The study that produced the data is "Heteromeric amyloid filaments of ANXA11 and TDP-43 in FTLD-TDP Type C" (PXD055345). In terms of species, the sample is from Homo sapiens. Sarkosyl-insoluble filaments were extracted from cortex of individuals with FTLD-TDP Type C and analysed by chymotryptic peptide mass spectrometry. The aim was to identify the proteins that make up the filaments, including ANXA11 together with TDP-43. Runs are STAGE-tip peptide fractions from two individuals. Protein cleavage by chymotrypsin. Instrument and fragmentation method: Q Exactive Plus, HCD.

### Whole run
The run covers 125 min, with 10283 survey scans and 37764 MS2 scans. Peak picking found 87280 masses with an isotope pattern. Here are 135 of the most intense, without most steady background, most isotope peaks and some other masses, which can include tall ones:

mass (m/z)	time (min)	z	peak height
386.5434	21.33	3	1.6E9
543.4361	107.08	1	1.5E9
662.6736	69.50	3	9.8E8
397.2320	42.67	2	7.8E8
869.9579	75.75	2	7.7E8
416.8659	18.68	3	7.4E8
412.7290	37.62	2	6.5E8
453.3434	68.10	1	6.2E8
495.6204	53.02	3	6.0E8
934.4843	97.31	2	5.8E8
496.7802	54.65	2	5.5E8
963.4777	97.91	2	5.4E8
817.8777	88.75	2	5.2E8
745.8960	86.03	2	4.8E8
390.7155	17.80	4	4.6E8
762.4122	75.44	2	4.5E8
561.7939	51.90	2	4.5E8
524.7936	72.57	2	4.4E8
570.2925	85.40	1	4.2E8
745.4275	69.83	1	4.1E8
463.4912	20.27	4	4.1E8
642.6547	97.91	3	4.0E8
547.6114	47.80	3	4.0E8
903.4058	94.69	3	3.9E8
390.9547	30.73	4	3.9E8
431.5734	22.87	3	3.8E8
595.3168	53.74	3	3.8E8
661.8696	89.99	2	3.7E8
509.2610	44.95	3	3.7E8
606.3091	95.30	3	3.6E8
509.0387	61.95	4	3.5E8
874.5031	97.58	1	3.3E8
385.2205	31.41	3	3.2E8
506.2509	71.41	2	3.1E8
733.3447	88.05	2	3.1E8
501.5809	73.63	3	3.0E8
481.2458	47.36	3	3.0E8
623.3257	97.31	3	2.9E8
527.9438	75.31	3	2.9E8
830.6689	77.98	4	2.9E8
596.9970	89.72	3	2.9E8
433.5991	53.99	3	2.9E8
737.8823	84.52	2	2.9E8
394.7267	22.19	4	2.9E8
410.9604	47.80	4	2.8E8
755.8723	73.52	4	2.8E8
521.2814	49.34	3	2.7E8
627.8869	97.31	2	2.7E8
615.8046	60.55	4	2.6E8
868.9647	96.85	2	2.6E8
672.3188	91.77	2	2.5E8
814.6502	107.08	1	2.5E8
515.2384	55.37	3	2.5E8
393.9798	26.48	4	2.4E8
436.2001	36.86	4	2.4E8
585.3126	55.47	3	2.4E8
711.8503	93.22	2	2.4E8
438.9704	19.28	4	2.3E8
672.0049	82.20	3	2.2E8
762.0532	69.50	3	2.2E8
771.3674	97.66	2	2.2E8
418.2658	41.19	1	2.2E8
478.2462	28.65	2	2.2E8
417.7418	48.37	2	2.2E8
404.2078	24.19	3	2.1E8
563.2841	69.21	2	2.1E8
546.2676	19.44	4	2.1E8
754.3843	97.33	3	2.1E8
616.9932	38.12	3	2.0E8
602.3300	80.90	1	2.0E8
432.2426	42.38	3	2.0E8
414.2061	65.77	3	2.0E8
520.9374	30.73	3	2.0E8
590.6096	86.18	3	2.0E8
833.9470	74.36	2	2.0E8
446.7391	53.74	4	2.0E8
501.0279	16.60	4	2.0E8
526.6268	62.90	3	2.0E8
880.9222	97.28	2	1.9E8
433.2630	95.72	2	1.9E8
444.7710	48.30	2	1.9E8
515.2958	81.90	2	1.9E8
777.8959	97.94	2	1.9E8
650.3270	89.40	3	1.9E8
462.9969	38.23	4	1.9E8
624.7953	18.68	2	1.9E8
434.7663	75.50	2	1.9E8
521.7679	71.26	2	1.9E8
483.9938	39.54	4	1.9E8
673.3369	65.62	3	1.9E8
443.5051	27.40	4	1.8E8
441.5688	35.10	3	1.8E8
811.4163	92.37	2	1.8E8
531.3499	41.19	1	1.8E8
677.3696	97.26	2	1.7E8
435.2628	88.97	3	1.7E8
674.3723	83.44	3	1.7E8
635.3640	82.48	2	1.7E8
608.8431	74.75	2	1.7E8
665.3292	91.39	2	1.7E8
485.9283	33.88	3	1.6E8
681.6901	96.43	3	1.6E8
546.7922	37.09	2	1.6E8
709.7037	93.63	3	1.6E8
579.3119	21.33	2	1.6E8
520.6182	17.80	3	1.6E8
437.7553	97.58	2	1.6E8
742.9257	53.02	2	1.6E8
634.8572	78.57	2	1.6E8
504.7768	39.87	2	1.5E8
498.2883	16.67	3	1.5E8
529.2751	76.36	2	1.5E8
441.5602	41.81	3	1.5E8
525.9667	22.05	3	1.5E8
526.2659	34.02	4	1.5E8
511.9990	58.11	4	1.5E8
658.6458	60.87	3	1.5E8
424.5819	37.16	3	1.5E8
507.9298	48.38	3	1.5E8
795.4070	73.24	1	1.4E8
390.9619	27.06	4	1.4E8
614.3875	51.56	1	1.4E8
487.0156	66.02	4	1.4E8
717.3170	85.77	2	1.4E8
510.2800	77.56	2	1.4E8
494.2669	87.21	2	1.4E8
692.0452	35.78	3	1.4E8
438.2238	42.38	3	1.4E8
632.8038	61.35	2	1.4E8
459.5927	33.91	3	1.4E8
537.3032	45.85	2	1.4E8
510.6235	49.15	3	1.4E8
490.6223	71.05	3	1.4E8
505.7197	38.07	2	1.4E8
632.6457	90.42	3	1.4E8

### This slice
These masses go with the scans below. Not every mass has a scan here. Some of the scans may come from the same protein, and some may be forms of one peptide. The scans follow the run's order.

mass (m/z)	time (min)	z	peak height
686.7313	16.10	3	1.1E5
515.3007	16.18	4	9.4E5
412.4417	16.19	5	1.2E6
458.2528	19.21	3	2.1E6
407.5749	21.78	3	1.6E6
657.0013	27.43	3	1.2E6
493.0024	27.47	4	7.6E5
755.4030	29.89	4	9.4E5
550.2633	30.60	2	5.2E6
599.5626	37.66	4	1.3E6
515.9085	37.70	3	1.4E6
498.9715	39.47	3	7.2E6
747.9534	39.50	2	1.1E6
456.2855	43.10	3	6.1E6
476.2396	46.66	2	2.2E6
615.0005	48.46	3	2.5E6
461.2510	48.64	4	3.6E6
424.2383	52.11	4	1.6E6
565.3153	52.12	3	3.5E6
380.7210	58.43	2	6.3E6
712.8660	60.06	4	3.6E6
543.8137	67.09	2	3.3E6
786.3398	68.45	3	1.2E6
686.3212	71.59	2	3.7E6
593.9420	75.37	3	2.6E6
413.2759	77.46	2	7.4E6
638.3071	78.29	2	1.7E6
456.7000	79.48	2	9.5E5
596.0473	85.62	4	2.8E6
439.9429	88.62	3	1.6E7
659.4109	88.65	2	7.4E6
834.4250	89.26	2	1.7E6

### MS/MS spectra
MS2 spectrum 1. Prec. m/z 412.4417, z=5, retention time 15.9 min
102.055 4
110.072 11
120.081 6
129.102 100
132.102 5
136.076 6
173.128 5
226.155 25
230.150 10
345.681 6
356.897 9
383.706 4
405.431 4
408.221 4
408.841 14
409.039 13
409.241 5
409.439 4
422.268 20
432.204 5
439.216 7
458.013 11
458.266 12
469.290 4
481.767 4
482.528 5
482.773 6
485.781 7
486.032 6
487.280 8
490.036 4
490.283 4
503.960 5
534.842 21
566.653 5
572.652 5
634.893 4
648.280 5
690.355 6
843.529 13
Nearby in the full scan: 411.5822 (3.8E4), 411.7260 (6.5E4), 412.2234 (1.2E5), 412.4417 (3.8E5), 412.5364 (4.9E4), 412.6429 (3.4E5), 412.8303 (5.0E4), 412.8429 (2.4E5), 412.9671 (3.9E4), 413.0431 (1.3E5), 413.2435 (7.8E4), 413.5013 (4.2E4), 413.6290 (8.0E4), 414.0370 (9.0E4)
Assignment: TKSSKEESLPKPKEKTKL (confidence 90%)
Source protein: MICOS complex subunit MIC27 (APOOL, Q6UXV4)
Peak assignments:
102.055 4 immonium E
110.072 11 none
120.081 6 none
129.102 100 none
132.102 5 y1
136.076 6 none
173.128 5 none
226.155 25 none
230.150 10 b2
345.681 6 none
356.897 9 y9 3+
383.706 4 none
405.431 4 none
408.221 4 none
408.841 14 prec-H2O 5+
409.039 13 prec-NH3 5+
409.241 5 prec-NH3 5+ isotope
409.439 4 prec-NH3 5+ 2nd isotope
422.268 20 y7 2+
432.204 5 none
439.216 7 b8 2+
458.013 11 none
458.266 12 none
469.290 4 none
481.767 4 none
482.528 5 none
482.773 6 none
485.781 7 none
486.032 6 none
487.280 8 none
490.036 4 none
490.283 4 none
503.960 5 none
534.842 21 y9 2+
566.653 5 b15 3+
572.652 5 none
634.893 4 y11 2+
648.280 5 none
690.355 6 none
843.529 13 y7

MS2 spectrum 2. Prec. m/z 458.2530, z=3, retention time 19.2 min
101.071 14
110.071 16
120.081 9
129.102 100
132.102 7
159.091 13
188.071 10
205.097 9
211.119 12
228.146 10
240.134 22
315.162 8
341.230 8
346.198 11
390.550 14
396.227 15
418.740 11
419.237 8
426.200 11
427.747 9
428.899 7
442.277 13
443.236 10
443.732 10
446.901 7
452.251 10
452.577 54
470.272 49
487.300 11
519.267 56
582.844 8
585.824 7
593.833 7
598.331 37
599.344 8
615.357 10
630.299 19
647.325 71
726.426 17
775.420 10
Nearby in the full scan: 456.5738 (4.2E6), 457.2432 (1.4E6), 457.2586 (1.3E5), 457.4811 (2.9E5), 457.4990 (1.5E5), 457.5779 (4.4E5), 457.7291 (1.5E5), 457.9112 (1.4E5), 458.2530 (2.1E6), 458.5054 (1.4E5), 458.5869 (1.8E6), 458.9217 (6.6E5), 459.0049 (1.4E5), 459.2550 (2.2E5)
Assignment: ARLEQKQSRAW (confidence 99%)
Source protein: UBX domain-containing protein 6 (UBXN6, Q9BZV1)
Peak assignments:
101.071 14 immonium Q
110.071 16 none
120.081 9 none
129.102 100 none
132.102 7 none
159.091 13 immonium W
188.071 10 none
205.097 9 y1
211.119 12 b2-NH3
228.146 10 b2
240.134 22 none
315.162 8 y5-H2O 2+
341.230 8 b3
346.198 11 none
390.550 14 none
396.227 15 none
418.740 11 b7-H2O 2+
419.237 8 b7-NH3 2+
426.200 11 none
427.747 9 b7 2+
428.899 7 none
442.277 13 a4
443.236 10 y7-H2O 2+
443.732 10 y7-NH3 2+
446.901 7 none
452.251 10 none
452.577 54 prec-NH3 3+
470.272 49 b4
487.300 11 none
519.267 56 y4
582.844 8 none
585.824 7 none
593.833 7 none
598.331 37 b5
599.344 8 none
615.357 10 none
630.299 19 y5-NH3
647.325 71 y5
726.426 17 b6
775.420 10 y6

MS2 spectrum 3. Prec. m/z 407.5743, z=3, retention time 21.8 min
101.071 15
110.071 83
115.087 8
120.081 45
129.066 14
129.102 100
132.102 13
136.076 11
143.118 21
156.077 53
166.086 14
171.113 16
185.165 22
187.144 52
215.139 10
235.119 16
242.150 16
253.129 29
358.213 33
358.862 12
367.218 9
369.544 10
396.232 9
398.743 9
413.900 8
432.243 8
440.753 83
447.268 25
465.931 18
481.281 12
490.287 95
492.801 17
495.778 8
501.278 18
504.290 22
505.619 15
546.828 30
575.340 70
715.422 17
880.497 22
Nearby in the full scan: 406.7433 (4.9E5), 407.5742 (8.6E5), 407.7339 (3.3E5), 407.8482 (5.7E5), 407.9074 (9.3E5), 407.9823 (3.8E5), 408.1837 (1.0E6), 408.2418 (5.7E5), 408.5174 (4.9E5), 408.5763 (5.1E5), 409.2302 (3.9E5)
Assignment: AGLVSARKGSKF (confidence 90%)
Source protein: MICOS complex subunit MIC27 (APOOL, Q6UXV4)
Peak assignments:
101.071 15 a2
110.071 83 none
115.087 8 none
120.081 45 immonium F
129.066 14 b2
129.102 100 none
132.102 13 none
136.076 11 none
143.118 21 none
156.077 53 none
166.086 14 y1
171.113 16 none
185.165 22 none
187.144 52 none
215.139 10 none
235.119 16 none
242.150 16 b3
253.129 29 none
358.213 33 none
358.862 12 none
367.218 9 none
369.544 10 none
396.232 9 none
398.743 9 none
413.900 8 none
432.243 8 y8-NH3 2+
440.753 83 y8 2+
447.268 25 none
465.931 18 none
481.281 12 b6-H2O
490.287 95 y9 2+
492.801 17 none
495.778 8 none
501.278 18 none
504.290 22 none
505.619 15 none
546.828 30 y10 2+
575.340 70 y11 2+
715.422 17 none
880.497 22 y8

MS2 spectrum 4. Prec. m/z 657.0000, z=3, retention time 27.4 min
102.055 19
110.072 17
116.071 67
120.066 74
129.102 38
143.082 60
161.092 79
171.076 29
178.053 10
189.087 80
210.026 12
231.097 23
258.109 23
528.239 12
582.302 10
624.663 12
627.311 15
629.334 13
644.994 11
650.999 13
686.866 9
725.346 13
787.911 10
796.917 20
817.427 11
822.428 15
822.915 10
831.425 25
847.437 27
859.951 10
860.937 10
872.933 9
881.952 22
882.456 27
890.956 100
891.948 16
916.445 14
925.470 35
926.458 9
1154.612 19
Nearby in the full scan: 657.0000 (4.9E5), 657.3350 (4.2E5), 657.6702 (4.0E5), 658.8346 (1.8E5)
Assignment: STSTTTHVTKTVKGGFSET (confidence 99%)
Source protein: Band 4.1-like protein 1 (EPB41L1, Q9H4G0)
Peak assignments:
102.055 19 y1-H2O
110.072 17 immonium H
116.071 67 none
120.066 74 y1
129.102 38 none
143.082 60 none
161.092 79 a2
171.076 29 b2-H2O
178.053 10 none
189.087 80 b2
210.026 12 none
231.097 23 y2-H2O
258.109 23 b3-H2O
528.239 12 none
582.302 10 none
624.663 12 none
627.311 15 none
629.334 13 none
644.994 11 none
650.999 13 prec-H2O 3+
686.866 9 b13 2+
725.346 13 y7
787.911 10 y15-H2O 2+
796.917 20 y15 2+
817.427 11 b16 2+
822.428 15 none
822.915 10 none
831.425 25 none
847.437 27 y16 2+
859.951 10 none
860.937 10 b17 2+
872.933 9 none
881.952 22 y17-H2O 2+
882.456 27 y17-NH3 2+
890.956 100 y17 2+
891.948 16 none
916.445 14 b9
925.470 35 y9
926.458 9 none
1154.612 19 y11

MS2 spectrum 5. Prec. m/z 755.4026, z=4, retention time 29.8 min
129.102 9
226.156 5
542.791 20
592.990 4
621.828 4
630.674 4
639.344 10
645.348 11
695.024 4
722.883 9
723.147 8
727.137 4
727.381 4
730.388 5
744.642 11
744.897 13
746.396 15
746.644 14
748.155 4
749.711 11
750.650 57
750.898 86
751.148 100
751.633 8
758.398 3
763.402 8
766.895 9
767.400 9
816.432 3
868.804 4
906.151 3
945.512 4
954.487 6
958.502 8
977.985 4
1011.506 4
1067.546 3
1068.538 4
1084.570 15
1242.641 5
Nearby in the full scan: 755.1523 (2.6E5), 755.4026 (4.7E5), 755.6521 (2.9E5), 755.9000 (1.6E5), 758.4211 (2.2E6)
Assignment: ERERRLPSSPASPSPKGTPEKANERAGL as its M+1 isotope (confidence 60%)
Source protein: Band 4.1-like protein 1 (EPB41L1, Q9H4G0), if the peptide is right
Peak assignments:
129.102 9 none
226.156 5 int(PK)
542.791 20 y10 2+
592.990 4 none
621.828 4 y12 2+
630.674 4 none
639.344 10 none
645.348 11 b18 3+
695.024 4 none
722.883 9 none
723.147 8 none
727.137 4 none
727.381 4 none
730.388 5 y7
744.642 11 none
744.897 13 none
746.396 15 none
746.644 14 none
748.155 4 none
749.711 11 none
750.650 57 prec-H2O 4+
750.898 86 prec-NH3 4+
751.148 100 prec-NH3 4+ isotope
751.633 8 none
758.398 3 none
763.402 8 b21 3+
766.895 9 b14-H2O 2+
767.400 9 b14-NH3 2+
816.432 3 y24 3+
868.804 4 none
906.151 3 none
945.512 4 none
954.487 6 none
958.502 8 b18-H2O 2+
977.985 4 none
1011.506 4 none
1067.546 3 y10-NH3
1068.538 4 none
1084.570 15 y10
1242.641 5 y12

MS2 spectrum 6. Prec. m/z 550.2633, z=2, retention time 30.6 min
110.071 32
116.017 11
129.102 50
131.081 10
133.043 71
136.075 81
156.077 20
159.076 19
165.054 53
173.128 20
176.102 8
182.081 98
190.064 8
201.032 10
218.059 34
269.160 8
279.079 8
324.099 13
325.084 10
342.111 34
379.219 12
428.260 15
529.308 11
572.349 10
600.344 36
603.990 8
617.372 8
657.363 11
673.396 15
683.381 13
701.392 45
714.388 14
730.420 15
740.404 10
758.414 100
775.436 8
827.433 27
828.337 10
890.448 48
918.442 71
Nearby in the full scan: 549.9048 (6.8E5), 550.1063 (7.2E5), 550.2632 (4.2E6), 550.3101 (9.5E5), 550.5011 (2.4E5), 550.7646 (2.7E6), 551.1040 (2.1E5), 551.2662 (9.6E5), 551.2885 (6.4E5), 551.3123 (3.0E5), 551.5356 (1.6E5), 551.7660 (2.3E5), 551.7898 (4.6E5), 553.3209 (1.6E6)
Assignment: ASIRTATGC[+57.0215]Y (confidence 99%)
Source protein: MICOS complex subunit MIC27 (APOOL, Q6UXV4)
Peak assignments:
110.071 32 none
116.017 11 none
129.102 50 none
131.081 10 a2
133.043 71 immonium C(cam)
136.075 81 immonium Y
156.077 20 none
159.076 19 b2
165.054 53 none
173.128 20 none
176.102 8 none
182.081 98 y1
190.064 8 int(GC[+57.0215]-CO)
201.032 10 none
218.059 34 int(GC[+57.0215])
269.160 8 none
279.079 8 none
324.099 13 y2-H2O
325.084 10 none
342.111 34 y2
379.219 12 none
428.260 15 b4
529.308 11 b5
572.349 10 a6
600.344 36 b6
603.990 8 none
617.372 8 none
657.363 11 none
673.396 15 a7
683.381 13 b7-H2O
701.392 45 b7
714.388 14 none
730.420 15 a8
740.404 10 b8-H2O
758.414 100 b8
775.436 8 none
827.433 27 none
828.337 10 none
890.448 48 a9
918.442 71 b9

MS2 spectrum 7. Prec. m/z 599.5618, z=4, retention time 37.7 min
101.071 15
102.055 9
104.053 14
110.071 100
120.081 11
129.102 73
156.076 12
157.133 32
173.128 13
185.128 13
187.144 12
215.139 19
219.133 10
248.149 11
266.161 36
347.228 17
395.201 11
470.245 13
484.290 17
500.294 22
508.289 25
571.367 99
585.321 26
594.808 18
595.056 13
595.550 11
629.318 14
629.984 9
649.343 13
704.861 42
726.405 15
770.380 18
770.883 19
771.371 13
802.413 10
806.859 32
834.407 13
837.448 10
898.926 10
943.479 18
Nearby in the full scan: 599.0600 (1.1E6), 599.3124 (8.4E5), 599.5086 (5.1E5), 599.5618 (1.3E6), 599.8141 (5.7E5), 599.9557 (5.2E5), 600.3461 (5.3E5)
Assignment: HKEIPETTRTSQMQELHKSL as its M+2 isotope (confidence 99%)
Source protein: U4/U6 small nuclear ribonucleoprotein Prp4 (PRPF4, O43172)
Peak assignments:
101.071 15 immonium Q
102.055 9 immonium E
104.053 14 immonium M
110.071 100 immonium H
120.081 11 none
129.102 73 none
156.076 12 none
157.133 32 none
173.128 13 none
185.128 13 none
187.144 12 none
215.139 19 none
219.133 10 y2
248.149 11 b2-H2O
266.161 36 b2
347.228 17 y3
395.201 11 b3
470.245 13 b12 3+
484.290 17 y4
500.294 22 none
508.289 25 b4
571.367 99 none
585.321 26 none
594.808 18 prec-NH3 4+
595.056 13 prec-NH3 4+ isotope
595.550 11 none
629.318 14 y16 3+
629.984 9 none
649.343 13 none
704.861 42 b12 2+
726.405 15 y6
770.380 18 b13 2+
770.883 19 b13 2+ isotope
771.371 13 none
802.413 10 none
806.859 32 none
834.407 13 b14 2+
837.448 10 y7-NH3
898.926 10 b15 2+
943.479 18 y16 2+

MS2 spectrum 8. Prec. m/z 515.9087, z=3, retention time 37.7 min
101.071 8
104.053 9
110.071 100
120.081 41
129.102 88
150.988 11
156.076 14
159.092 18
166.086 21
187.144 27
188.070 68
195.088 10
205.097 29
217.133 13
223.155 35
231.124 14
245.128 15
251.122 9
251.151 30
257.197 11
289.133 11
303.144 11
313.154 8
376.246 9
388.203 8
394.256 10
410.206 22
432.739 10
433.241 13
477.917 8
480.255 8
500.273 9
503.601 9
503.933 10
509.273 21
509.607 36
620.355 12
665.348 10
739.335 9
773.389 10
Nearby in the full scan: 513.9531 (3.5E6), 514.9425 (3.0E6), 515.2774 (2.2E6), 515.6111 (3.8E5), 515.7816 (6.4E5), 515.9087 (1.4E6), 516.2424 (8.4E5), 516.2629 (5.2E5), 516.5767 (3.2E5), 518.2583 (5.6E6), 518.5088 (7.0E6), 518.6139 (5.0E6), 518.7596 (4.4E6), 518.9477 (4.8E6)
Assignment: HIATGSGDNTC[+57.0215]KVW (confidence 90%)
Source protein: U4/U6 small nuclear ribonucleoprotein Prp4 (PRPF4, O43172)
Peak assignments:
101.071 8 none
104.053 9 none
110.071 100 immonium H
120.081 41 none
129.102 88 none
150.988 11 none
156.076 14 none
159.092 18 immonium W
166.086 21 none
187.144 27 none
188.070 68 none
195.088 10 none
205.097 29 y1
217.133 13 none
223.155 35 a2
231.124 14 none
245.128 15 none
251.122 9 none
251.151 30 b2
257.197 11 none
289.133 11 none
303.144 11 none
313.154 8 none
376.246 9 none
388.203 8 int(C[+57.0215]KV)
394.256 10 none
410.206 22 none
432.739 10 none
433.241 13 none
477.917 8 none
480.255 8 b5
500.273 9 none
503.601 9 none
503.933 10 none
509.273 21 none
509.607 36 none
620.355 12 none
665.348 10 none
739.335 9 b8
773.389 10 none

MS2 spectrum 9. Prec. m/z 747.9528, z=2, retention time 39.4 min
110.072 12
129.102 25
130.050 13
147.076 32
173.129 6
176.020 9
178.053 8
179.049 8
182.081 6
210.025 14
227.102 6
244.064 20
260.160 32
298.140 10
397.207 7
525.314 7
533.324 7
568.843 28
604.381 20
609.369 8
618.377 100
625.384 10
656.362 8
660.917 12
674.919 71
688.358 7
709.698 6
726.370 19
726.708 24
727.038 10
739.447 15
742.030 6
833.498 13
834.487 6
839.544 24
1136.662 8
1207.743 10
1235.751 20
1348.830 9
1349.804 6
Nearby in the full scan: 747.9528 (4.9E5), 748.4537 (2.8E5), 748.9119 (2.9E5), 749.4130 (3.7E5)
Assignment: AIRKKIEPEAVLQ (confidence 90%)
Source protein: Band 4.1-like protein 1 (EPB41L1, Q9H4G0)
Peak assignments:
110.072 12 none
129.102 25 none
130.050 13 y1-NH3
147.076 32 y1
173.129 6 none
176.020 9 none
178.053 8 none
179.049 8 none
182.081 6 none
210.025 14 none
227.102 6 int(EP)
244.064 20 none
260.160 32 y2
298.140 10 int(PEA)
397.207 7 int(PEAV)
525.314 7 none
533.324 7 b9 2+
568.843 28 b10 2+
604.381 20 none
609.369 8 b11-H2O 2+
618.377 100 b11 2+
625.384 10 none
656.362 8 y6
660.917 12 none
674.919 71 b12 2+
688.358 7 none
709.698 6 none
726.370 19 none
726.708 24 none
727.038 10 none
739.447 15 prec-NH3 2+
742.030 6 none
833.498 13 none
834.487 6 none
839.544 24 b7
1136.662 8 none
1207.743 10 a11
1235.751 20 b11
1348.830 9 b12
1349.804 6 none

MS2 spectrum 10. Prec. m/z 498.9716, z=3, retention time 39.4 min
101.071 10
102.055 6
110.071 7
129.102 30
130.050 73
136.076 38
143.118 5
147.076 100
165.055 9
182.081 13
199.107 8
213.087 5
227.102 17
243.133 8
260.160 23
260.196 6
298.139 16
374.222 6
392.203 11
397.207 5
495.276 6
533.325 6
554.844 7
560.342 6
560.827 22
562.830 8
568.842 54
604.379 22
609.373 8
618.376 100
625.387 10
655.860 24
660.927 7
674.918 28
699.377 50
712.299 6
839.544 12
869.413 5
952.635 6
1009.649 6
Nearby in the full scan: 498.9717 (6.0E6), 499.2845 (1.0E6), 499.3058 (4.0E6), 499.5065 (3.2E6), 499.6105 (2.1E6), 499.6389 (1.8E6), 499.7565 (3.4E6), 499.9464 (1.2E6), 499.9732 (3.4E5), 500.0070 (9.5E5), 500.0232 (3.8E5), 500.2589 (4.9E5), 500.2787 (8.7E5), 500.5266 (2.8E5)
The same neutral mass as scan 9, in a different charge state and at about the same time. The peaks in common include that scan's b7, b9 2+, b10 2+, b11 2+, b12 2+, y1 and y2.
Assignment: AIRKKIEPEAVLQ (confidence 90%)
Source protein: Band 4.1-like protein 1 (EPB41L1, Q9H4G0)
Peak assignments:
101.071 10 immonium Q
102.055 6 immonium E
110.071 7 none
129.102 30 none
130.050 73 y1-NH3
136.076 38 none
143.118 5 none
147.076 100 y1
165.055 9 none
182.081 13 none
199.107 8 int(EP-CO)
213.087 5 none
227.102 17 int(EP)
243.133 8 y2-NH3
260.160 23 y2
260.196 6 none
298.139 16 int(PEA)
374.222 6 none
392.203 11 none
397.207 5 int(PEAV)
495.276 6 none
533.325 6 b9 2+
554.844 7 none
560.342 6 none
560.827 22 none
562.830 8 none
568.842 54 b10 2+
604.379 22 none
609.373 8 b11-H2O 2+
618.376 100 b11 2+
625.387 10 none
655.860 24 none
660.927 7 none
674.918 28 b12 2+
699.377 50 none
712.299 6 none
839.544 12 b7
869.413 5 none
952.635 6 none
1009.649 6 none

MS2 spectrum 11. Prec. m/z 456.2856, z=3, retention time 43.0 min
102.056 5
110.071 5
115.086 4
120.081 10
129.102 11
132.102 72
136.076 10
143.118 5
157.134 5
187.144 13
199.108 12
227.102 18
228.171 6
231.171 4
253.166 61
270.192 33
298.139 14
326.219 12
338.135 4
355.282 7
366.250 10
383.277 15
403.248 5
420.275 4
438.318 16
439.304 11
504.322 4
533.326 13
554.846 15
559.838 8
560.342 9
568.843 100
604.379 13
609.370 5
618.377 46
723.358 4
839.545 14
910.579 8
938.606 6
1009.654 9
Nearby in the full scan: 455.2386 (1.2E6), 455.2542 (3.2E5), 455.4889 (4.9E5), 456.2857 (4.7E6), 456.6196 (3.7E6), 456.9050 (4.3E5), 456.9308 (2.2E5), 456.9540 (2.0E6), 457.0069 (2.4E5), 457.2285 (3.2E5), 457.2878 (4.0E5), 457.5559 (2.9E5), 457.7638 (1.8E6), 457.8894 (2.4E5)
Against scan 9, this peptide measures about 128.06 Da lighter. Recurring here: that scan's b7, b9 2+, b10 2+ and b11 2+. Shifted by that mass: that scan's y2 to 132.102 (y1 here).
Assignment: AIRKKIEPEAVL (confidence 90%)
Source protein: Band 4.1-like protein 1 (EPB41L1, Q9H4G0)
Peak assignments:
102.056 5 immonium E
110.071 5 none
115.086 4 none
120.081 10 none
129.102 11 none
132.102 72 y1
136.076 10 none
143.118 5 none
157.134 5 a2
187.144 13 none
199.108 12 int(EP-CO)
227.102 18 int(EP)
228.171 6 none
231.171 4 y2
253.166 61 none
270.192 33 int(IR)
298.139 14 int(PEA)
326.219 12 none
338.135 4 none
355.282 7 none
366.250 10 none
383.277 15 none
403.248 5 none
420.275 4 b7 2+
438.318 16 none
439.304 11 none
504.322 4 none
533.326 13 b9 2+
554.846 15 none
559.838 8 b10-H2O 2+
560.342 9 b10-H2O 2+ isotope
568.843 100 b10 2+
604.379 13 none
609.370 5 b11-H2O 2+
618.377 46 b11 2+
723.358 4 none
839.545 14 b7
910.579 8 none
938.606 6 none
1009.654 9 none

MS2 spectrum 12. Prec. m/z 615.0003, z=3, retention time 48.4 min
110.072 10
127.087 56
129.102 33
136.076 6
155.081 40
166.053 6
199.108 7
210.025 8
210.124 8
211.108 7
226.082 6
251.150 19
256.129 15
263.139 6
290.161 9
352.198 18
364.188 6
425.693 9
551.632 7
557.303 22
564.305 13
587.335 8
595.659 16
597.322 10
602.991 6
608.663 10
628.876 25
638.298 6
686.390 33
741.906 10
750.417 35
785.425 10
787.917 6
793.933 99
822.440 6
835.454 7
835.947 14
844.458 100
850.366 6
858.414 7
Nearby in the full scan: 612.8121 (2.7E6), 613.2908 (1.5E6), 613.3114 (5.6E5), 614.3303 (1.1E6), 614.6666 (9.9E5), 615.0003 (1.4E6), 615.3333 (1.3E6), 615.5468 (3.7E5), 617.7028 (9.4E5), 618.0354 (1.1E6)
Assignment: GPTSQDTIRNQVRKEL as its M+1 isotope (confidence 90%)
Source protein: UBX domain-containing protein 6 (UBXN6, Q9BZV1)
Peak assignments:
110.072 10 none
127.087 56 a2
129.102 33 none
136.076 6 none
155.081 40 b2
166.053 6 none
199.108 7 int(PT)
210.025 8 none
210.124 8 none
211.108 7 none
226.082 6 none
251.150 19 none
256.129 15 b3
263.139 6 none
290.161 9 none
352.198 18 none
364.188 6 none
425.693 9 none
551.632 7 none
557.303 22 none
564.305 13 none
587.335 8 none
595.659 16 y15 3+
597.322 10 none
602.991 6 none
608.663 10 prec-H2O 3+
628.876 25 y10 2+
638.298 6 none
686.390 33 y11 2+
741.906 10 y12-NH3 2+
750.417 35 y12 2+
785.425 10 y13-NH3 2+
787.917 6 none
793.933 99 y13 2+
822.440 6 none
835.454 7 y14-H2O 2+
835.947 14 y14-NH3 2+
844.458 100 y14 2+
850.366 6 none
858.414 7 none

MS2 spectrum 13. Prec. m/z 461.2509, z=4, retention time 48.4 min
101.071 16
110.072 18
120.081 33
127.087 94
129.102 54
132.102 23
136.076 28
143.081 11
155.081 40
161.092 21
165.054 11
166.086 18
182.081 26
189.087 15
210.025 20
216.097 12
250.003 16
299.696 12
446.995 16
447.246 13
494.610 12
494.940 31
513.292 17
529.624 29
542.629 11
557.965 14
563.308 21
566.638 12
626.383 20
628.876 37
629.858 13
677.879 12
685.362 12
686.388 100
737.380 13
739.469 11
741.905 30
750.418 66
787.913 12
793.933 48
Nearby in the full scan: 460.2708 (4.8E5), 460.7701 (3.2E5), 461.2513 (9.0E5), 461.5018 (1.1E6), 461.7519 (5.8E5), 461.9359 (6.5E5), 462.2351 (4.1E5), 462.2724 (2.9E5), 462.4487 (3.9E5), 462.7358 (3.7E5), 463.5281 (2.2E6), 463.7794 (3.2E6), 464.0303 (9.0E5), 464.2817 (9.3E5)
Assignment: GPTSQDTIRNQVRKEL (confidence 90%)
Source protein: UBX domain-containing protein 6 (UBXN6, Q9BZV1)
Peak assignments:
101.071 16 immonium Q
110.072 18 none
120.081 33 none
127.087 94 a2
129.102 54 none
132.102 23 y1
136.076 28 none
143.081 11 none
155.081 40 b2
161.092 21 int(TS-CO)
165.054 11 none
166.086 18 none
182.081 26 none
189.087 15 int(TS)
210.025 20 none
216.097 12 int(SQ)
250.003 16 none
299.696 12 none
446.995 16 y15 4+
447.246 13 y15 4+ isotope
494.610 12 none
494.940 31 none
513.292 17 y8-NH3 2+
529.624 29 y13 3+
542.629 11 none
557.965 14 none
563.308 21 y14 3+
566.638 12 none
626.383 20 none
628.876 37 y10 2+
629.858 13 none
677.879 12 y11-NH3 2+
685.362 12 none
686.388 100 y11 2+
737.380 13 none
739.469 11 none
741.905 30 y12-NH3 2+
750.418 66 y12 2+
787.913 12 none
793.933 48 y13 2+

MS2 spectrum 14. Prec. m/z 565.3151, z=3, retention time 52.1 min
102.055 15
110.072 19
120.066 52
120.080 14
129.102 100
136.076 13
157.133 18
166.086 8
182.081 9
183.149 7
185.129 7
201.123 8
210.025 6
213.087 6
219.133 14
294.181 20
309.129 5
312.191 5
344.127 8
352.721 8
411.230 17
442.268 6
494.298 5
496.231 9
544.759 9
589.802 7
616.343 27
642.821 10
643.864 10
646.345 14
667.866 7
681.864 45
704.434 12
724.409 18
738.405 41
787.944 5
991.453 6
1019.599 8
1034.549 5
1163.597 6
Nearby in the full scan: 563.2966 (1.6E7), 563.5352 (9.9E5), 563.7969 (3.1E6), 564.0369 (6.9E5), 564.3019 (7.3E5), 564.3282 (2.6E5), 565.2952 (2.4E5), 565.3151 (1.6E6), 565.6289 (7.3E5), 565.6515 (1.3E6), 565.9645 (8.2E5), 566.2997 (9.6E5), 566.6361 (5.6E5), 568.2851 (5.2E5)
Assignment: AIKEAKLQHPDMLVT (confidence 99%)
Source protein: Band 4.1-like protein 1 (EPB41L1, Q9H4G0)
Peak assignments:
102.055 15 y1-H2O
110.072 19 immonium H
120.066 52 y1
120.080 14 none
129.102 100 none
136.076 13 none
157.133 18 a2
166.086 8 none
182.081 9 none
183.149 7 none
185.129 7 b2
201.123 8 y2-H2O
210.025 6 none
213.087 6 int(PD)
219.133 14 y2
294.181 20 none
309.129 5 none
312.191 5 none
344.127 8 int(PDM)
352.721 8 none
411.230 17 none
442.268 6 b4
494.298 5 none
496.231 9 none
544.759 9 none
589.802 7 none
616.343 27 b11 2+
642.821 10 none
643.864 10 none
646.345 14 none
667.866 7 none
681.864 45 b12 2+
704.434 12 none
724.409 18 none
738.405 41 b13 2+
787.944 5 b14 2+
991.453 6 none
1019.599 8 b9
1034.549 5 none
1163.597 6 none

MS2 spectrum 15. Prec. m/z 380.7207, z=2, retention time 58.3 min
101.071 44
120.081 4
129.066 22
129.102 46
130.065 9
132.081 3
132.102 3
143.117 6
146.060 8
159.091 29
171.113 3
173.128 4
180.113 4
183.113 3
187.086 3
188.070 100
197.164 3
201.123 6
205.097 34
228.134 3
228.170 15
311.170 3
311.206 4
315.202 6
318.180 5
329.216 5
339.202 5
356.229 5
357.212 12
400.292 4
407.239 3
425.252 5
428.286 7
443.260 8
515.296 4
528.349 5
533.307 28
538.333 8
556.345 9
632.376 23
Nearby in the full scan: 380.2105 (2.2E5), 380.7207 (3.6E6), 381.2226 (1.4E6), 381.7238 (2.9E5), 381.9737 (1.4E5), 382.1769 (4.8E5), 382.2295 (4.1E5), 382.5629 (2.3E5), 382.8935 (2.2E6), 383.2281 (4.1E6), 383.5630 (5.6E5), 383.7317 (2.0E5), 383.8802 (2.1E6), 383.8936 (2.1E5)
Assignment: GAVKSLW (confidence 99%)
Source protein: MICOS complex subunit MIC27 (APOOL, Q6UXV4)
Peak assignments:
101.071 44 a2
120.081 4 none
129.066 22 b2
129.102 46 none
130.065 9 none
132.081 3 none
132.102 3 none
143.117 6 int(AV-CO)
146.060 8 none
159.091 29 immonium W
171.113 3 int(AV)
173.128 4 int(SL-CO)
180.113 4 none
183.113 3 int(SL-H2O)
187.086 3 y1-H2O
188.070 100 none
197.164 3 none
201.123 6 int(SL)
205.097 34 y1
228.134 3 b3
228.170 15 int(VK)
311.170 3 none
311.206 4 int(KSL-H2O)
315.202 6 int(VKS)
318.180 5 y2
329.216 5 int(KSL)
339.202 5 b4-NH3
356.229 5 b4
357.212 12 none
400.292 4 none
407.239 3 none
425.252 5 b5-H2O
428.286 7 int(VKSL)
443.260 8 b5
515.296 4 y4-H2O
528.349 5 a6
533.307 28 y4
538.333 8 b6-H2O
556.345 9 b6
632.376 23 y5

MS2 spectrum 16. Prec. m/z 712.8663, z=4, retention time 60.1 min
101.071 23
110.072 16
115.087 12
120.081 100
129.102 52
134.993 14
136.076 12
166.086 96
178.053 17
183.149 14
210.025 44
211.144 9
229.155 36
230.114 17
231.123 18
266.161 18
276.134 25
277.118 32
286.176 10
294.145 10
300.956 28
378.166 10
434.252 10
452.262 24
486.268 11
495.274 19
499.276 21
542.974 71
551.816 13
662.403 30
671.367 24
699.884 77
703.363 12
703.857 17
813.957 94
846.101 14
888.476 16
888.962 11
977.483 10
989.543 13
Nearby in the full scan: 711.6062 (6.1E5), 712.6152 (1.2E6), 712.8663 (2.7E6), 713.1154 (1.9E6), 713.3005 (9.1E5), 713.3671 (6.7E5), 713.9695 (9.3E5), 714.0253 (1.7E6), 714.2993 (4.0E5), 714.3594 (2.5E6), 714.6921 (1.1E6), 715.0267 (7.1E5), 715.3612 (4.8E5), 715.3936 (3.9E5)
Assignment: KHSVPLPTELSSEAKTKSESTSGATQF as its M+1 isotope (confidence 90%)
Source protein: MICOS complex subunit MIC27 (APOOL, Q6UXV4)
Peak assignments:
101.071 23 immonium Q
110.072 16 immonium H
115.087 12 none
120.081 100 immonium F
129.102 52 none
134.993 14 none
136.076 12 none
166.086 96 y1
178.053 17 none
183.149 14 none
210.025 44 none
211.144 9 none
229.155 36 none
230.114 17 int(GAT)
231.123 18 none
266.161 18 b2
276.134 25 y2-H2O
277.118 32 y2-NH3
286.176 10 none
294.145 10 y2
300.956 28 none
378.166 10 y3-NH3
434.252 10 b4-H2O
452.262 24 b4
486.268 11 b9-H2O 2+
495.274 19 b9 2+
499.276 21 none
542.974 71 none
551.816 13 b10 2+
662.403 30 b6
671.367 24 none
699.884 77 none
703.363 12 b13 2+
703.857 17 none
813.957 94 none
846.101 14 none
888.476 16 none
888.962 11 none
977.483 10 none
989.543 13 b9

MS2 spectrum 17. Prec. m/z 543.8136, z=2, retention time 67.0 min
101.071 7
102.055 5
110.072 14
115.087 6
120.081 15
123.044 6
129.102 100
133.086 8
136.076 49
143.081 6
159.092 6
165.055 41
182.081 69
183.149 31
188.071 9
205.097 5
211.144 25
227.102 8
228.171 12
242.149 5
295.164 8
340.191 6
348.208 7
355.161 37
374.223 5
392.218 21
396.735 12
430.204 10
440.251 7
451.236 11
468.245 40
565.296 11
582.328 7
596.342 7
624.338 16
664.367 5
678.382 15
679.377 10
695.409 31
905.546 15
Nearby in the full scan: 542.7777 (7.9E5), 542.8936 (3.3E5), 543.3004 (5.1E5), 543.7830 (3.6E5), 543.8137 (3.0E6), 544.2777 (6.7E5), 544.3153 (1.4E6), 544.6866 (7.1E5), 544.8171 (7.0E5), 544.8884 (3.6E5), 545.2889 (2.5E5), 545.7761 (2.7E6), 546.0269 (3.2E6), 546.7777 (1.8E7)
Assignment: VKPEQLPIY (confidence 98%)
Source protein: MICOS complex subunit MIC27 (APOOL, Q6UXV4)
Peak assignments:
101.071 7 immonium Q
102.055 5 immonium E
110.072 14 none
115.087 6 none
120.081 15 none
123.044 6 none
129.102 100 none
133.086 8 none
136.076 49 immonium Y
143.081 6 none
159.092 6 none
165.055 41 none
182.081 69 y1
183.149 31 none
188.071 9 none
205.097 5 none
211.144 25 b2-NH3
227.102 8 none
228.171 12 b2
242.149 5 none
295.164 8 y2
340.191 6 none
348.208 7 b6 2+
355.161 37 int(PEQ)
374.223 5 none
392.218 21 y3
396.735 12 b7 2+
430.204 10 none
440.251 7 none
451.236 11 none
468.245 40 int(PEQL)
565.296 11 b5-NH3
582.328 7 b5
596.342 7 none
624.338 16 none
664.367 5 none
678.382 15 b6-NH3
679.377 10 none
695.409 31 b6
905.546 15 b8

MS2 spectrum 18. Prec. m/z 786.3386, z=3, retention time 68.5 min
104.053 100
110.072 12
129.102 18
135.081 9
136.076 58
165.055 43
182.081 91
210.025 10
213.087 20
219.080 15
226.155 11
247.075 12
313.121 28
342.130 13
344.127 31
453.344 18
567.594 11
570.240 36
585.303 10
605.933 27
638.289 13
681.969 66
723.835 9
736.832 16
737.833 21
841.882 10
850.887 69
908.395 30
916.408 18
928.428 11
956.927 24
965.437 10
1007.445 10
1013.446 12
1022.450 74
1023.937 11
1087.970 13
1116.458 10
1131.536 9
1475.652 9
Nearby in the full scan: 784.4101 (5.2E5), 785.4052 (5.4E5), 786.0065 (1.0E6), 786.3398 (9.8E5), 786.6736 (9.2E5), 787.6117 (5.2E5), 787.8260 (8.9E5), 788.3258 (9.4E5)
Assignment: MPDPKLMDHGQSHPEDIDMY as its M+1 isotope (confidence 90%)
Source protein: MICOS complex subunit MIC27 (APOOL, Q6UXV4)
Peak assignments:
104.053 100 immonium M
110.072 12 immonium H
129.102 18 none
135.081 9 none
136.076 58 immonium Y
165.055 43 none
182.081 91 y1
210.025 10 none
213.087 20 int(PD)
219.080 15 int(MD-CO)
226.155 11 int(PK)
247.075 12 int(MD)
313.121 28 y2
342.130 13 int(PED)
344.127 31 b3
453.344 18 none
567.594 11 none
570.240 36 int(PEDID)
585.303 10 int(PKLMD)
605.933 27 none
638.289 13 none
681.969 66 none
723.835 9 none
736.832 16 none
737.833 21 b13 2+
841.882 10 b15-H2O 2+
850.887 69 b15 2+
908.395 30 b16 2+
916.408 18 none
928.428 11 b8
956.927 24 none
965.437 10 none
1007.445 10 none
1013.446 12 b18-H2O 2+
1022.450 74 b18 2+
1023.937 11 none
1087.970 13 b19 2+
1116.458 10 none
1131.536 9 none
1475.652 9 none

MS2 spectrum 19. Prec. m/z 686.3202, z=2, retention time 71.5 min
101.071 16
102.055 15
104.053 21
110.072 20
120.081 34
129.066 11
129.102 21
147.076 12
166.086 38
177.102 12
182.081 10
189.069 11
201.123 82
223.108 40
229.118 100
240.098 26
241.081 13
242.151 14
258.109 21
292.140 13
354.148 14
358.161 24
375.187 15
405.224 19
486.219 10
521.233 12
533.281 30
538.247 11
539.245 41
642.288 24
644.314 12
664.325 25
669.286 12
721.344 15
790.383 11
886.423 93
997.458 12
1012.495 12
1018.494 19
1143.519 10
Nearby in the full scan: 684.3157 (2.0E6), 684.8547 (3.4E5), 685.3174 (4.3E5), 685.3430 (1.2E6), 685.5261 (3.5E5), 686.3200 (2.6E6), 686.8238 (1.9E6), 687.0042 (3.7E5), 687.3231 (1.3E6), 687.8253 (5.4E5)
Assignment: VEEQPGHLQMGF (confidence 99%)
Source protein: MICOS complex subunit MIC27 (APOOL, Q6UXV4)
Peak assignments:
101.071 16 immonium Q
102.055 15 immonium E
104.053 21 immonium M
110.072 20 immonium H
120.081 34 immonium F
129.066 11 none
129.102 21 none
147.076 12 none
166.086 38 y1
177.102 12 none
182.081 10 none
189.069 11 int(MG)
201.123 82 a2
223.108 40 y2
229.118 100 b2
240.098 26 int(EQ-H2O)
241.081 13 none
242.151 14 int(LQ)
258.109 21 int(EQ)
292.140 13 int(PGH)
354.148 14 y3
358.161 24 b3
375.187 15 none
405.224 19 int(PGHL)
486.219 10 b4
521.233 12 none
533.281 30 int(PGHLQ)
538.247 11 none
539.245 41 none
642.288 24 none
644.314 12 none
664.325 25 int(PGHLQM)
669.286 12 none
721.344 15 none
790.383 11 none
886.423 93 y8
997.458 12 y9-NH3
1012.495 12 none
1018.494 19 b9
1143.519 10 y10

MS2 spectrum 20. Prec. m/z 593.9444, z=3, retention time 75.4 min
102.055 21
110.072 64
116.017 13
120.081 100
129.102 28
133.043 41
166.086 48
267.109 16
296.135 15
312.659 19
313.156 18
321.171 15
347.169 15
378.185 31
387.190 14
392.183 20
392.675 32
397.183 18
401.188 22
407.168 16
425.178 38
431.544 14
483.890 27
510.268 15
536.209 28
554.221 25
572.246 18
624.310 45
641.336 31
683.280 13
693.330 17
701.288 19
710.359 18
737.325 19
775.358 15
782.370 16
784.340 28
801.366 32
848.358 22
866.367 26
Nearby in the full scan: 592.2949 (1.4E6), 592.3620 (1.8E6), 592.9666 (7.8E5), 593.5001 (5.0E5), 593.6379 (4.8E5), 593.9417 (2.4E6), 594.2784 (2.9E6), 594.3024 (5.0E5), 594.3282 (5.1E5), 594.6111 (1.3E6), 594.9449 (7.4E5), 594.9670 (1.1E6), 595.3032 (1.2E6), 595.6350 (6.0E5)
Assignment: QERINC[+57.0215]LEGTHEFF (confidence 90%)
Source protein: UBX domain-containing protein 6 (UBXN6, Q9BZV1)
Peak assignments:
102.055 21 immonium E
110.072 64 immonium H
116.017 13 none
120.081 100 immonium F
129.102 28 none
133.043 41 immonium C(cam)
166.086 48 y1
267.109 16 int(HE)
296.135 15 int(GTH)
312.659 19 b5-NH3 2+
313.156 18 y2
321.171 15 b5 2+
347.169 15 none
378.185 31 none
387.190 14 none
392.183 20 b6-H2O 2+
392.675 32 b6-NH3 2+
397.183 18 b3-NH3
401.188 22 b6 2+
407.168 16 none
425.178 38 int(EGTH)
431.544 14 none
483.890 27 none
510.268 15 b4-NH3
536.209 28 none
554.221 25 none
572.246 18 none
624.310 45 b5-NH3
641.336 31 b5
683.280 13 none
693.330 17 none
701.288 19 none
710.359 18 none
737.325 19 y6
775.358 15 none
782.370 16 none
784.340 28 b6-NH3
801.366 32 b6
848.358 22 y7-H2O
866.367 26 y7

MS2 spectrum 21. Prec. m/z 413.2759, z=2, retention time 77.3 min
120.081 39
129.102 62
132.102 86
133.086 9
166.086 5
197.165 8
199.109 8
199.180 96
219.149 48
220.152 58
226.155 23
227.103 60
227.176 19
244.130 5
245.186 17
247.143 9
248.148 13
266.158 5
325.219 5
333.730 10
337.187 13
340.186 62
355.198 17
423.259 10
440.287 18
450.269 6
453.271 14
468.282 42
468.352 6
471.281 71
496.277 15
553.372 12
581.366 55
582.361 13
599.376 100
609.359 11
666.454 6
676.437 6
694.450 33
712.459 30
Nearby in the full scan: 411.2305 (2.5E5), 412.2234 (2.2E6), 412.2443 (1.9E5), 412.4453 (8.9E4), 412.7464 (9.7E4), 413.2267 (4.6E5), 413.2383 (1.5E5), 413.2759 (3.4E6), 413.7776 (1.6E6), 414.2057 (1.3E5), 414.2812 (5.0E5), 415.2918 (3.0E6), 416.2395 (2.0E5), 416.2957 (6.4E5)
Assignment: LLKPELL (confidence 50%) / ILKPELL (confidence 50%)
Mass alone cannot separate the I and L versions.
Source protein: UBX domain-containing protein 6 (UBXN6, Q9BZV1) (or a close relative)
Peak assignments, taking the likeliest candidate:
120.081 39 none
129.102 62 none
132.102 86 y1
133.086 9 none
166.086 5 none
197.165 8 none
199.109 8 int(PE-CO)
199.180 96 a2
219.149 48 none
220.152 58 none
226.155 23 int(KP)
227.103 60 int(PE)
227.176 19 b2
244.130 5 none
245.186 17 y2
247.143 9 none
248.148 13 none
266.158 5 none
325.219 5 none
333.730 10 none
337.187 13 int(KPE-H2O)
340.186 62 int(PEL)
355.198 17 int(KPE)
423.259 10 none
440.287 18 none
450.269 6 none
453.271 14 y4-H2O
468.282 42 int(LKPE)
468.352 6 none
471.281 71 y4
496.277 15 none
553.372 12 a5
581.366 55 b5
582.361 13 none
599.376 100 y5
609.359 11 none
666.454 6 a6
676.437 6 b6-H2O
694.450 33 b6
712.459 30 y6

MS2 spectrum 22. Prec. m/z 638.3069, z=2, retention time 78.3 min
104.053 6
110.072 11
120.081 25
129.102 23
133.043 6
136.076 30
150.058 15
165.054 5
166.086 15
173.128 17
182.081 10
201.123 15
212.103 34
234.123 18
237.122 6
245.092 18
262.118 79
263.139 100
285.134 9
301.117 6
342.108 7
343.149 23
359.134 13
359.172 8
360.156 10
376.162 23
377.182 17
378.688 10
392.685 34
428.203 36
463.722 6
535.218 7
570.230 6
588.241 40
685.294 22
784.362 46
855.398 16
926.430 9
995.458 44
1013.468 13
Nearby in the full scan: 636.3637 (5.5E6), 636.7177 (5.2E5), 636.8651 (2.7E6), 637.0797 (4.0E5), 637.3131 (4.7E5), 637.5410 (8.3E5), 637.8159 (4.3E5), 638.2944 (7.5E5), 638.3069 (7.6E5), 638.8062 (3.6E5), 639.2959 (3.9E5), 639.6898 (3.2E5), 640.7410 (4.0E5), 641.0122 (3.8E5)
Assignment: HFSTDPVAASIM (confidence 99%)
Source protein: UBX domain-containing protein 6 (UBXN6, Q9BZV1)
Peak assignments:
104.053 6 immonium M
110.072 11 immonium H
120.081 25 immonium F
129.102 23 none
133.043 6 none
136.076 30 none
150.058 15 y1
165.054 5 none
166.086 15 none
173.128 17 int(SI-CO)
182.081 10 none
201.123 15 int(SI)
212.103 34 none
234.123 18 none
237.122 6 none
245.092 18 none
262.118 79 none
263.139 100 y2
285.134 9 b2
301.117 6 none
342.108 7 none
343.149 23 b6 2+
359.134 13 none
359.172 8 none
360.156 10 none
376.162 23 none
377.182 17 none
378.688 10 none
392.685 34 b7 2+
428.203 36 b8 2+
463.722 6 b9 2+
535.218 7 none
570.230 6 b5-H2O
588.241 40 b5
685.294 22 b6
784.362 46 b7
855.398 16 b8
926.430 9 b9
995.458 44 b10-H2O
1013.468 13 b10

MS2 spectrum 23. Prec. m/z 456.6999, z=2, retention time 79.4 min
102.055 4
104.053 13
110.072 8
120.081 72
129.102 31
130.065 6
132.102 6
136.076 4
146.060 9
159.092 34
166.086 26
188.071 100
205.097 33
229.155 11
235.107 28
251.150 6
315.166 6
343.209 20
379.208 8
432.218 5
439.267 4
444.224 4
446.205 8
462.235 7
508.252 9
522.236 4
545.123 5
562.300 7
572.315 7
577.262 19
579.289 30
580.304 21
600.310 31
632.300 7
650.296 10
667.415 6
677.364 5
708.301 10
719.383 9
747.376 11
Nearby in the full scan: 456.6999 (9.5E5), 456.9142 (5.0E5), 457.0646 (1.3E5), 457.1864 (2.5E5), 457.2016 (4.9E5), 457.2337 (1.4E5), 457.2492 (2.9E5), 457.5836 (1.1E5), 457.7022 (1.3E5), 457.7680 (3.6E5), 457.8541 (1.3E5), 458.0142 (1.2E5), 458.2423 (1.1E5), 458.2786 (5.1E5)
Assignment: DFKADMW (confidence 80%)
Source protein: STE20/SPS1-related proline-alanine-rich protein kinase (STK39, Q9UEW8), if the peptide is right
Peak assignments:
102.055 4 none
104.053 13 immonium M
110.072 8 none
120.081 72 immonium F
129.102 31 none
130.065 6 none
132.102 6 none
136.076 4 none
146.060 9 none
159.092 34 immonium W
166.086 26 none
188.071 100 none
205.097 33 y1
229.155 11 none
235.107 28 a2
251.150 6 none
315.166 6 int(KAD)
343.209 20 none
379.208 8 none
432.218 5 none
439.267 4 none
444.224 4 b4-H2O
446.205 8 int(KADM)
462.235 7 b4
508.252 9 none
522.236 4 none
545.123 5 none
562.300 7 none
572.315 7 none
577.262 19 b5
579.289 30 none
580.304 21 none
600.310 31 none
632.300 7 none
650.296 10 y5
667.415 6 none
677.364 5 none
708.301 10 b6
719.383 9 none
747.376 11 none

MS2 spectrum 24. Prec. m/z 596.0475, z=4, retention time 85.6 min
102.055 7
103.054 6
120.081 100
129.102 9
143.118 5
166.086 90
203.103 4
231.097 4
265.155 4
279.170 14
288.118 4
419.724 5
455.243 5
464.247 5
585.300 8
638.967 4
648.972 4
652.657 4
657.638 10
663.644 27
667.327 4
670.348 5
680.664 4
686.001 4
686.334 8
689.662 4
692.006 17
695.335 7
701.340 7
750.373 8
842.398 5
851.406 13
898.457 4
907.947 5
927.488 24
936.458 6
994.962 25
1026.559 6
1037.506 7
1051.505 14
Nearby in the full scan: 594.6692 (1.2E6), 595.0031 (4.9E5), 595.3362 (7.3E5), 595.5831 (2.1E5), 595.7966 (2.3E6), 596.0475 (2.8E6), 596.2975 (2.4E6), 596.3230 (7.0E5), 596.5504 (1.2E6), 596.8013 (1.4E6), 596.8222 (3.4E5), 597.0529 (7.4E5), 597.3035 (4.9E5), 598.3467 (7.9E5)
Assignment: SRSLPELDRDKSDSDTEGLLF as its M+1 isotope (confidence 90%)
Source protein: Band 4.1-like protein 1 (EPB41L1, Q9H4G0)
Peak assignments:
102.055 7 immonium E
103.054 6 none
120.081 100 immonium F
129.102 9 none
143.118 5 none
166.086 90 y1
203.103 4 int(TE-CO)
231.097 4 int(TE)
265.155 4 none
279.170 14 y2
288.118 4 int(TEG)
419.724 5 none
455.243 5 none
464.247 5 none
585.300 8 b10 2+
638.967 4 none
648.972 4 none
652.657 4 none
657.638 10 none
663.644 27 b18 3+
667.327 4 none
670.348 5 b6
680.664 4 none
686.001 4 none
686.334 8 none
689.662 4 none
692.006 17 none
695.335 7 none
701.340 7 b19 3+
750.373 8 b13 2+
842.398 5 b15-H2O 2+
851.406 13 b15 2+
898.457 4 b8
907.947 5 none
927.488 24 none
936.458 6 none
994.962 25 b18 2+
1026.559 6 none
1037.506 7 none
1051.505 14 b19 2+

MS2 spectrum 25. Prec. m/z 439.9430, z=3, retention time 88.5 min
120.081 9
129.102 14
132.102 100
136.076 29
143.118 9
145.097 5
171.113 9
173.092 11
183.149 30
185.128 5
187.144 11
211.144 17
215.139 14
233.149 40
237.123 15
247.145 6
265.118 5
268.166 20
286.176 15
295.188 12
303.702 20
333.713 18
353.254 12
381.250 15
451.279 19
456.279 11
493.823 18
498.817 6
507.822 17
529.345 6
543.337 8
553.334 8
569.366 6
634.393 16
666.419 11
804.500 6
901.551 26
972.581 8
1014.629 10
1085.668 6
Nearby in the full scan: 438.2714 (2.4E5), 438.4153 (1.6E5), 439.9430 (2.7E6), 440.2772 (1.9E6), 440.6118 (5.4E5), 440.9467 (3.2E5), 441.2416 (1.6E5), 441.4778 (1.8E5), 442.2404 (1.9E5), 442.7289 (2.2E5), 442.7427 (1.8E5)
Assignment: KKITYPLGLATL (confidence 99%)
Source protein: MICOS complex subunit MIC27 (APOOL, Q6UXV4)
Peak assignments:
120.081 9 none
129.102 14 b2 2+
132.102 100 y1
136.076 29 immonium Y
143.118 9 int(LG-CO)
145.097 5 int(AT-CO)
171.113 9 int(LG)
173.092 11 int(AT)
183.149 30 int(PL-CO)
185.128 5 int(LA)
187.144 11 none
211.144 17 int(PL)
215.139 14 y2-H2O
233.149 40 y2
237.123 15 int(TY-CO)
247.145 6 none
265.118 5 int(TY)
268.166 20 int(PLG)
286.176 15 y3-H2O
295.188 12 none
303.702 20 none
333.713 18 none
353.254 12 b3-NH3
381.250 15 int(PLGL)
451.279 19 b8 2+
456.279 11 y5-H2O
493.823 18 none
498.817 6 b9-H2O 2+
507.822 17 b9 2+
529.345 6 none
543.337 8 b10 2+
553.334 8 int(PLGLAT)
569.366 6 y6-H2O
634.393 16 b5
666.419 11 y7-H2O
804.500 6 none
901.551 26 b8
972.581 8 none
1014.629 10 b9
1085.668 6 b10

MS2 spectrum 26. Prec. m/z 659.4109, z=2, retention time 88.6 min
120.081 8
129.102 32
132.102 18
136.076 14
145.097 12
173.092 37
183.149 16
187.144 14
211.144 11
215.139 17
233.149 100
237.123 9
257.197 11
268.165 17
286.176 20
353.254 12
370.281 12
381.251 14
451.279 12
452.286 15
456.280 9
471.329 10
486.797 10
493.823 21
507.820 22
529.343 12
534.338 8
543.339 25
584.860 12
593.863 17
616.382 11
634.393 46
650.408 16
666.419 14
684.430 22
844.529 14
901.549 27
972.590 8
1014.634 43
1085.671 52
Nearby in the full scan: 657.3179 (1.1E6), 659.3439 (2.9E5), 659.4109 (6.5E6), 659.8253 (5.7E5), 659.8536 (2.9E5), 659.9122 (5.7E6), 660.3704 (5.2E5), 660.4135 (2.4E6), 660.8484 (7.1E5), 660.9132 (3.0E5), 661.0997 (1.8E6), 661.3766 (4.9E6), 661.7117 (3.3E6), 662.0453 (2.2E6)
The same neutral mass as scan 25, at another charge and at about the same time. Recurring here: that scan's b8, b8 2+, b9, b9 2+, b10, b10 2+, y1 and y2.
Assignment: KKITYPLGLATL (confidence 99%)
Source protein: MICOS complex subunit MIC27 (APOOL, Q6UXV4)
Peak assignments:
120.081 8 none
129.102 32 none
132.102 18 y1
136.076 14 immonium Y
145.097 12 int(AT-CO)
173.092 37 int(AT)
183.149 16 int(PL-CO)
187.144 14 none
211.144 11 int(PL)
215.139 17 y2-H2O
233.149 100 y2
237.123 9 none
257.197 11 b2
268.165 17 int(PLG)
286.176 20 y3-H2O
353.254 12 b3-NH3
370.281 12 b3
381.251 14 int(PLGL)
451.279 12 b8 2+
452.286 15 int(PLGLA)
456.280 9 y5-H2O
471.329 10 b4
486.797 10 none
493.823 21 none
507.820 22 b9 2+
529.343 12 none
534.338 8 b10-H2O 2+
543.339 25 b10 2+
584.860 12 b11-H2O 2+
593.863 17 b11 2+
616.382 11 b5-H2O
634.393 46 b5
650.408 16 prec-H2O 2+
666.419 14 y7-H2O
684.430 22 y7
844.529 14 b7
901.549 27 b8
972.590 8 none
1014.634 43 b9
1085.671 52 b10

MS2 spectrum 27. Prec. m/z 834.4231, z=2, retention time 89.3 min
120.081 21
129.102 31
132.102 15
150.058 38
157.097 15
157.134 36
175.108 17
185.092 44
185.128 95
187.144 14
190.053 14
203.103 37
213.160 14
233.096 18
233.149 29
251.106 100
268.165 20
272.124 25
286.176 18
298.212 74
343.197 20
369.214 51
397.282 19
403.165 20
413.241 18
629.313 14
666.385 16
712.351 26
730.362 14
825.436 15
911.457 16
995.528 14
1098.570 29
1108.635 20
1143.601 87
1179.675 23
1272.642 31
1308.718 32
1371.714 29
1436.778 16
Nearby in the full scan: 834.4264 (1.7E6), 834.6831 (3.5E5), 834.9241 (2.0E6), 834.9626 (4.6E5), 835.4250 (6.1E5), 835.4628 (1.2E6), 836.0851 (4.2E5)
Assignment: IATTPSITTETISTTM (confidence 90%)
Source protein: Band 4.1-like protein 1 (EPB41L1, Q9H4G0)
Peak assignments:
120.081 21 none
129.102 31 none
132.102 15 none
150.058 38 y1
157.097 15 none
157.134 36 a2
175.108 17 none
185.092 44 none
185.128 95 b2
187.144 14 none
190.053 14 none
203.103 37 none
213.160 14 none
233.096 18 y2-H2O
233.149 29 none
251.106 100 y2
268.165 20 b3-H2O
272.124 25 none
286.176 18 b3
298.212 74 none
343.197 20 none
369.214 51 b4-H2O
397.282 19 none
403.165 20 none
413.241 18 none
629.313 14 int(PSITTE)
666.385 16 b7-H2O
712.351 26 none
730.362 14 none
825.436 15 none
911.457 16 none
995.528 14 none
1098.570 29 b11-H2O
1108.635 20 none
1143.601 87 none
1179.675 23 none
1272.642 31 none
1308.718 32 none
1371.714 29 none
1436.778 16 none

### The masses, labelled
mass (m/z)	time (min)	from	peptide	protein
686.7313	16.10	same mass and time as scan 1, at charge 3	TKSSKEESLPKPKEKTKL	APOOL
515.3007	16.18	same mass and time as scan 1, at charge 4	TKSSKEESLPKPKEKTKL	APOOL
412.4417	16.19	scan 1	TKSSKEESLPKPKEKTKL	APOOL
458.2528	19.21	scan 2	ARLEQKQSRAW	UBXN6
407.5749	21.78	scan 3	AGLVSARKGSKF	APOOL
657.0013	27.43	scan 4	STSTTTHVTKTVKGGFSET	EPB41L1
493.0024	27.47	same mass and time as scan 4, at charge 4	STSTTTHVTKTVKGGFSET	EPB41L1
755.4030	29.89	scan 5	ERERRLPSSPASPSPKGTPEKANERAGL as its M+1 isotope (uncertain)	EPB41L1, if the peptide is right
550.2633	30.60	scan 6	ASIRTATGC[+57.0215]Y	APOOL
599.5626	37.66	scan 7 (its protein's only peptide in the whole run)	HKEIPETTRTSQMQELHKSL as its M+2 isotope	PRPF4 (rests on one peptide)
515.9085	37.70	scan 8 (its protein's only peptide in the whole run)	HIATGSGDNTC[+57.0215]KVW	PRPF4 (rests on one peptide)
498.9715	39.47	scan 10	AIRKKIEPEAVLQ	EPB41L1
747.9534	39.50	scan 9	AIRKKIEPEAVLQ	EPB41L1
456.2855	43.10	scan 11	AIRKKIEPEAVL	EPB41L1
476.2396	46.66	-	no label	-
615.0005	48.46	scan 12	GPTSQDTIRNQVRKEL as its M+1 isotope	UBXN6
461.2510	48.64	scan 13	GPTSQDTIRNQVRKEL	UBXN6
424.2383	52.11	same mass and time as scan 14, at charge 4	AIKEAKLQHPDMLVT	EPB41L1
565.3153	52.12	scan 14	AIKEAKLQHPDMLVT	EPB41L1
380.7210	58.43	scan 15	GAVKSLW	APOOL
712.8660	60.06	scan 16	KHSVPLPTELSSEAKTKSESTSGATQF as its M+1 isotope	APOOL
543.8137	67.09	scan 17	VKPEQLPIY	APOOL
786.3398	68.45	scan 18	MPDPKLMDHGQSHPEDIDMY as its M+1 isotope	APOOL
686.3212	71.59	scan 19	VEEQPGHLQMGF	APOOL
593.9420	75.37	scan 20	QERINC[+57.0215]LEGTHEFF	UBXN6
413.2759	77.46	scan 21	LLKPELL (I or L uncertain)	UBXN6 (or a close relative)
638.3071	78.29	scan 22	HFSTDPVAASIM	UBXN6
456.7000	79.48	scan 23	DFKADMW (uncertain)	STK39, if the peptide is right
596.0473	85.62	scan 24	SRSLPELDRDKSDSDTEGLLF as its M+1 isotope	EPB41L1
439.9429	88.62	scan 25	KKITYPLGLATL	APOOL
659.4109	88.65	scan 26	KKITYPLGLATL	APOOL
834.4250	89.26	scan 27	IATTPSITTETISTTM	EPB41L1

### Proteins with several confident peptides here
- Scans 1, 3, 6, 15, 16, 17, 18, 19, 25 and 26: 9 peptides of MICOS complex subunit MIC27 (APOOL, Q6UXV4). These scans cover residues 36-44, 54-75, 124-147, 177-201 and 218-264 of its 268 residues.
- Scans 2, 12, 13, 20, 21 and 22: 5 peptides of UBX domain-containing protein 6 (UBXN6, Q9BZV1). These scans cover residues 61-87, 148-159, 205-218 and 428-434 of its 441 residues. 1 of the peptides could also come from a close relative.
- Scans 4, 9, 10, 11, 14, 24 and 27: 6 peptides of Band 4.1-like protein 1 (EPB41L1, Q9H4G0). These scans cover residues 637-657, 706-718, 741-756, 804-822 and 845-859 of its 881 residues. Scan 5 may belong here too.
- Scans 7 and 8: 2 peptides of U4/U6 small nuclear ribonucleoprotein Prp4 (PRPF4, O43172). These scans cover residues 199-218 and 421-434 of its 522 residues.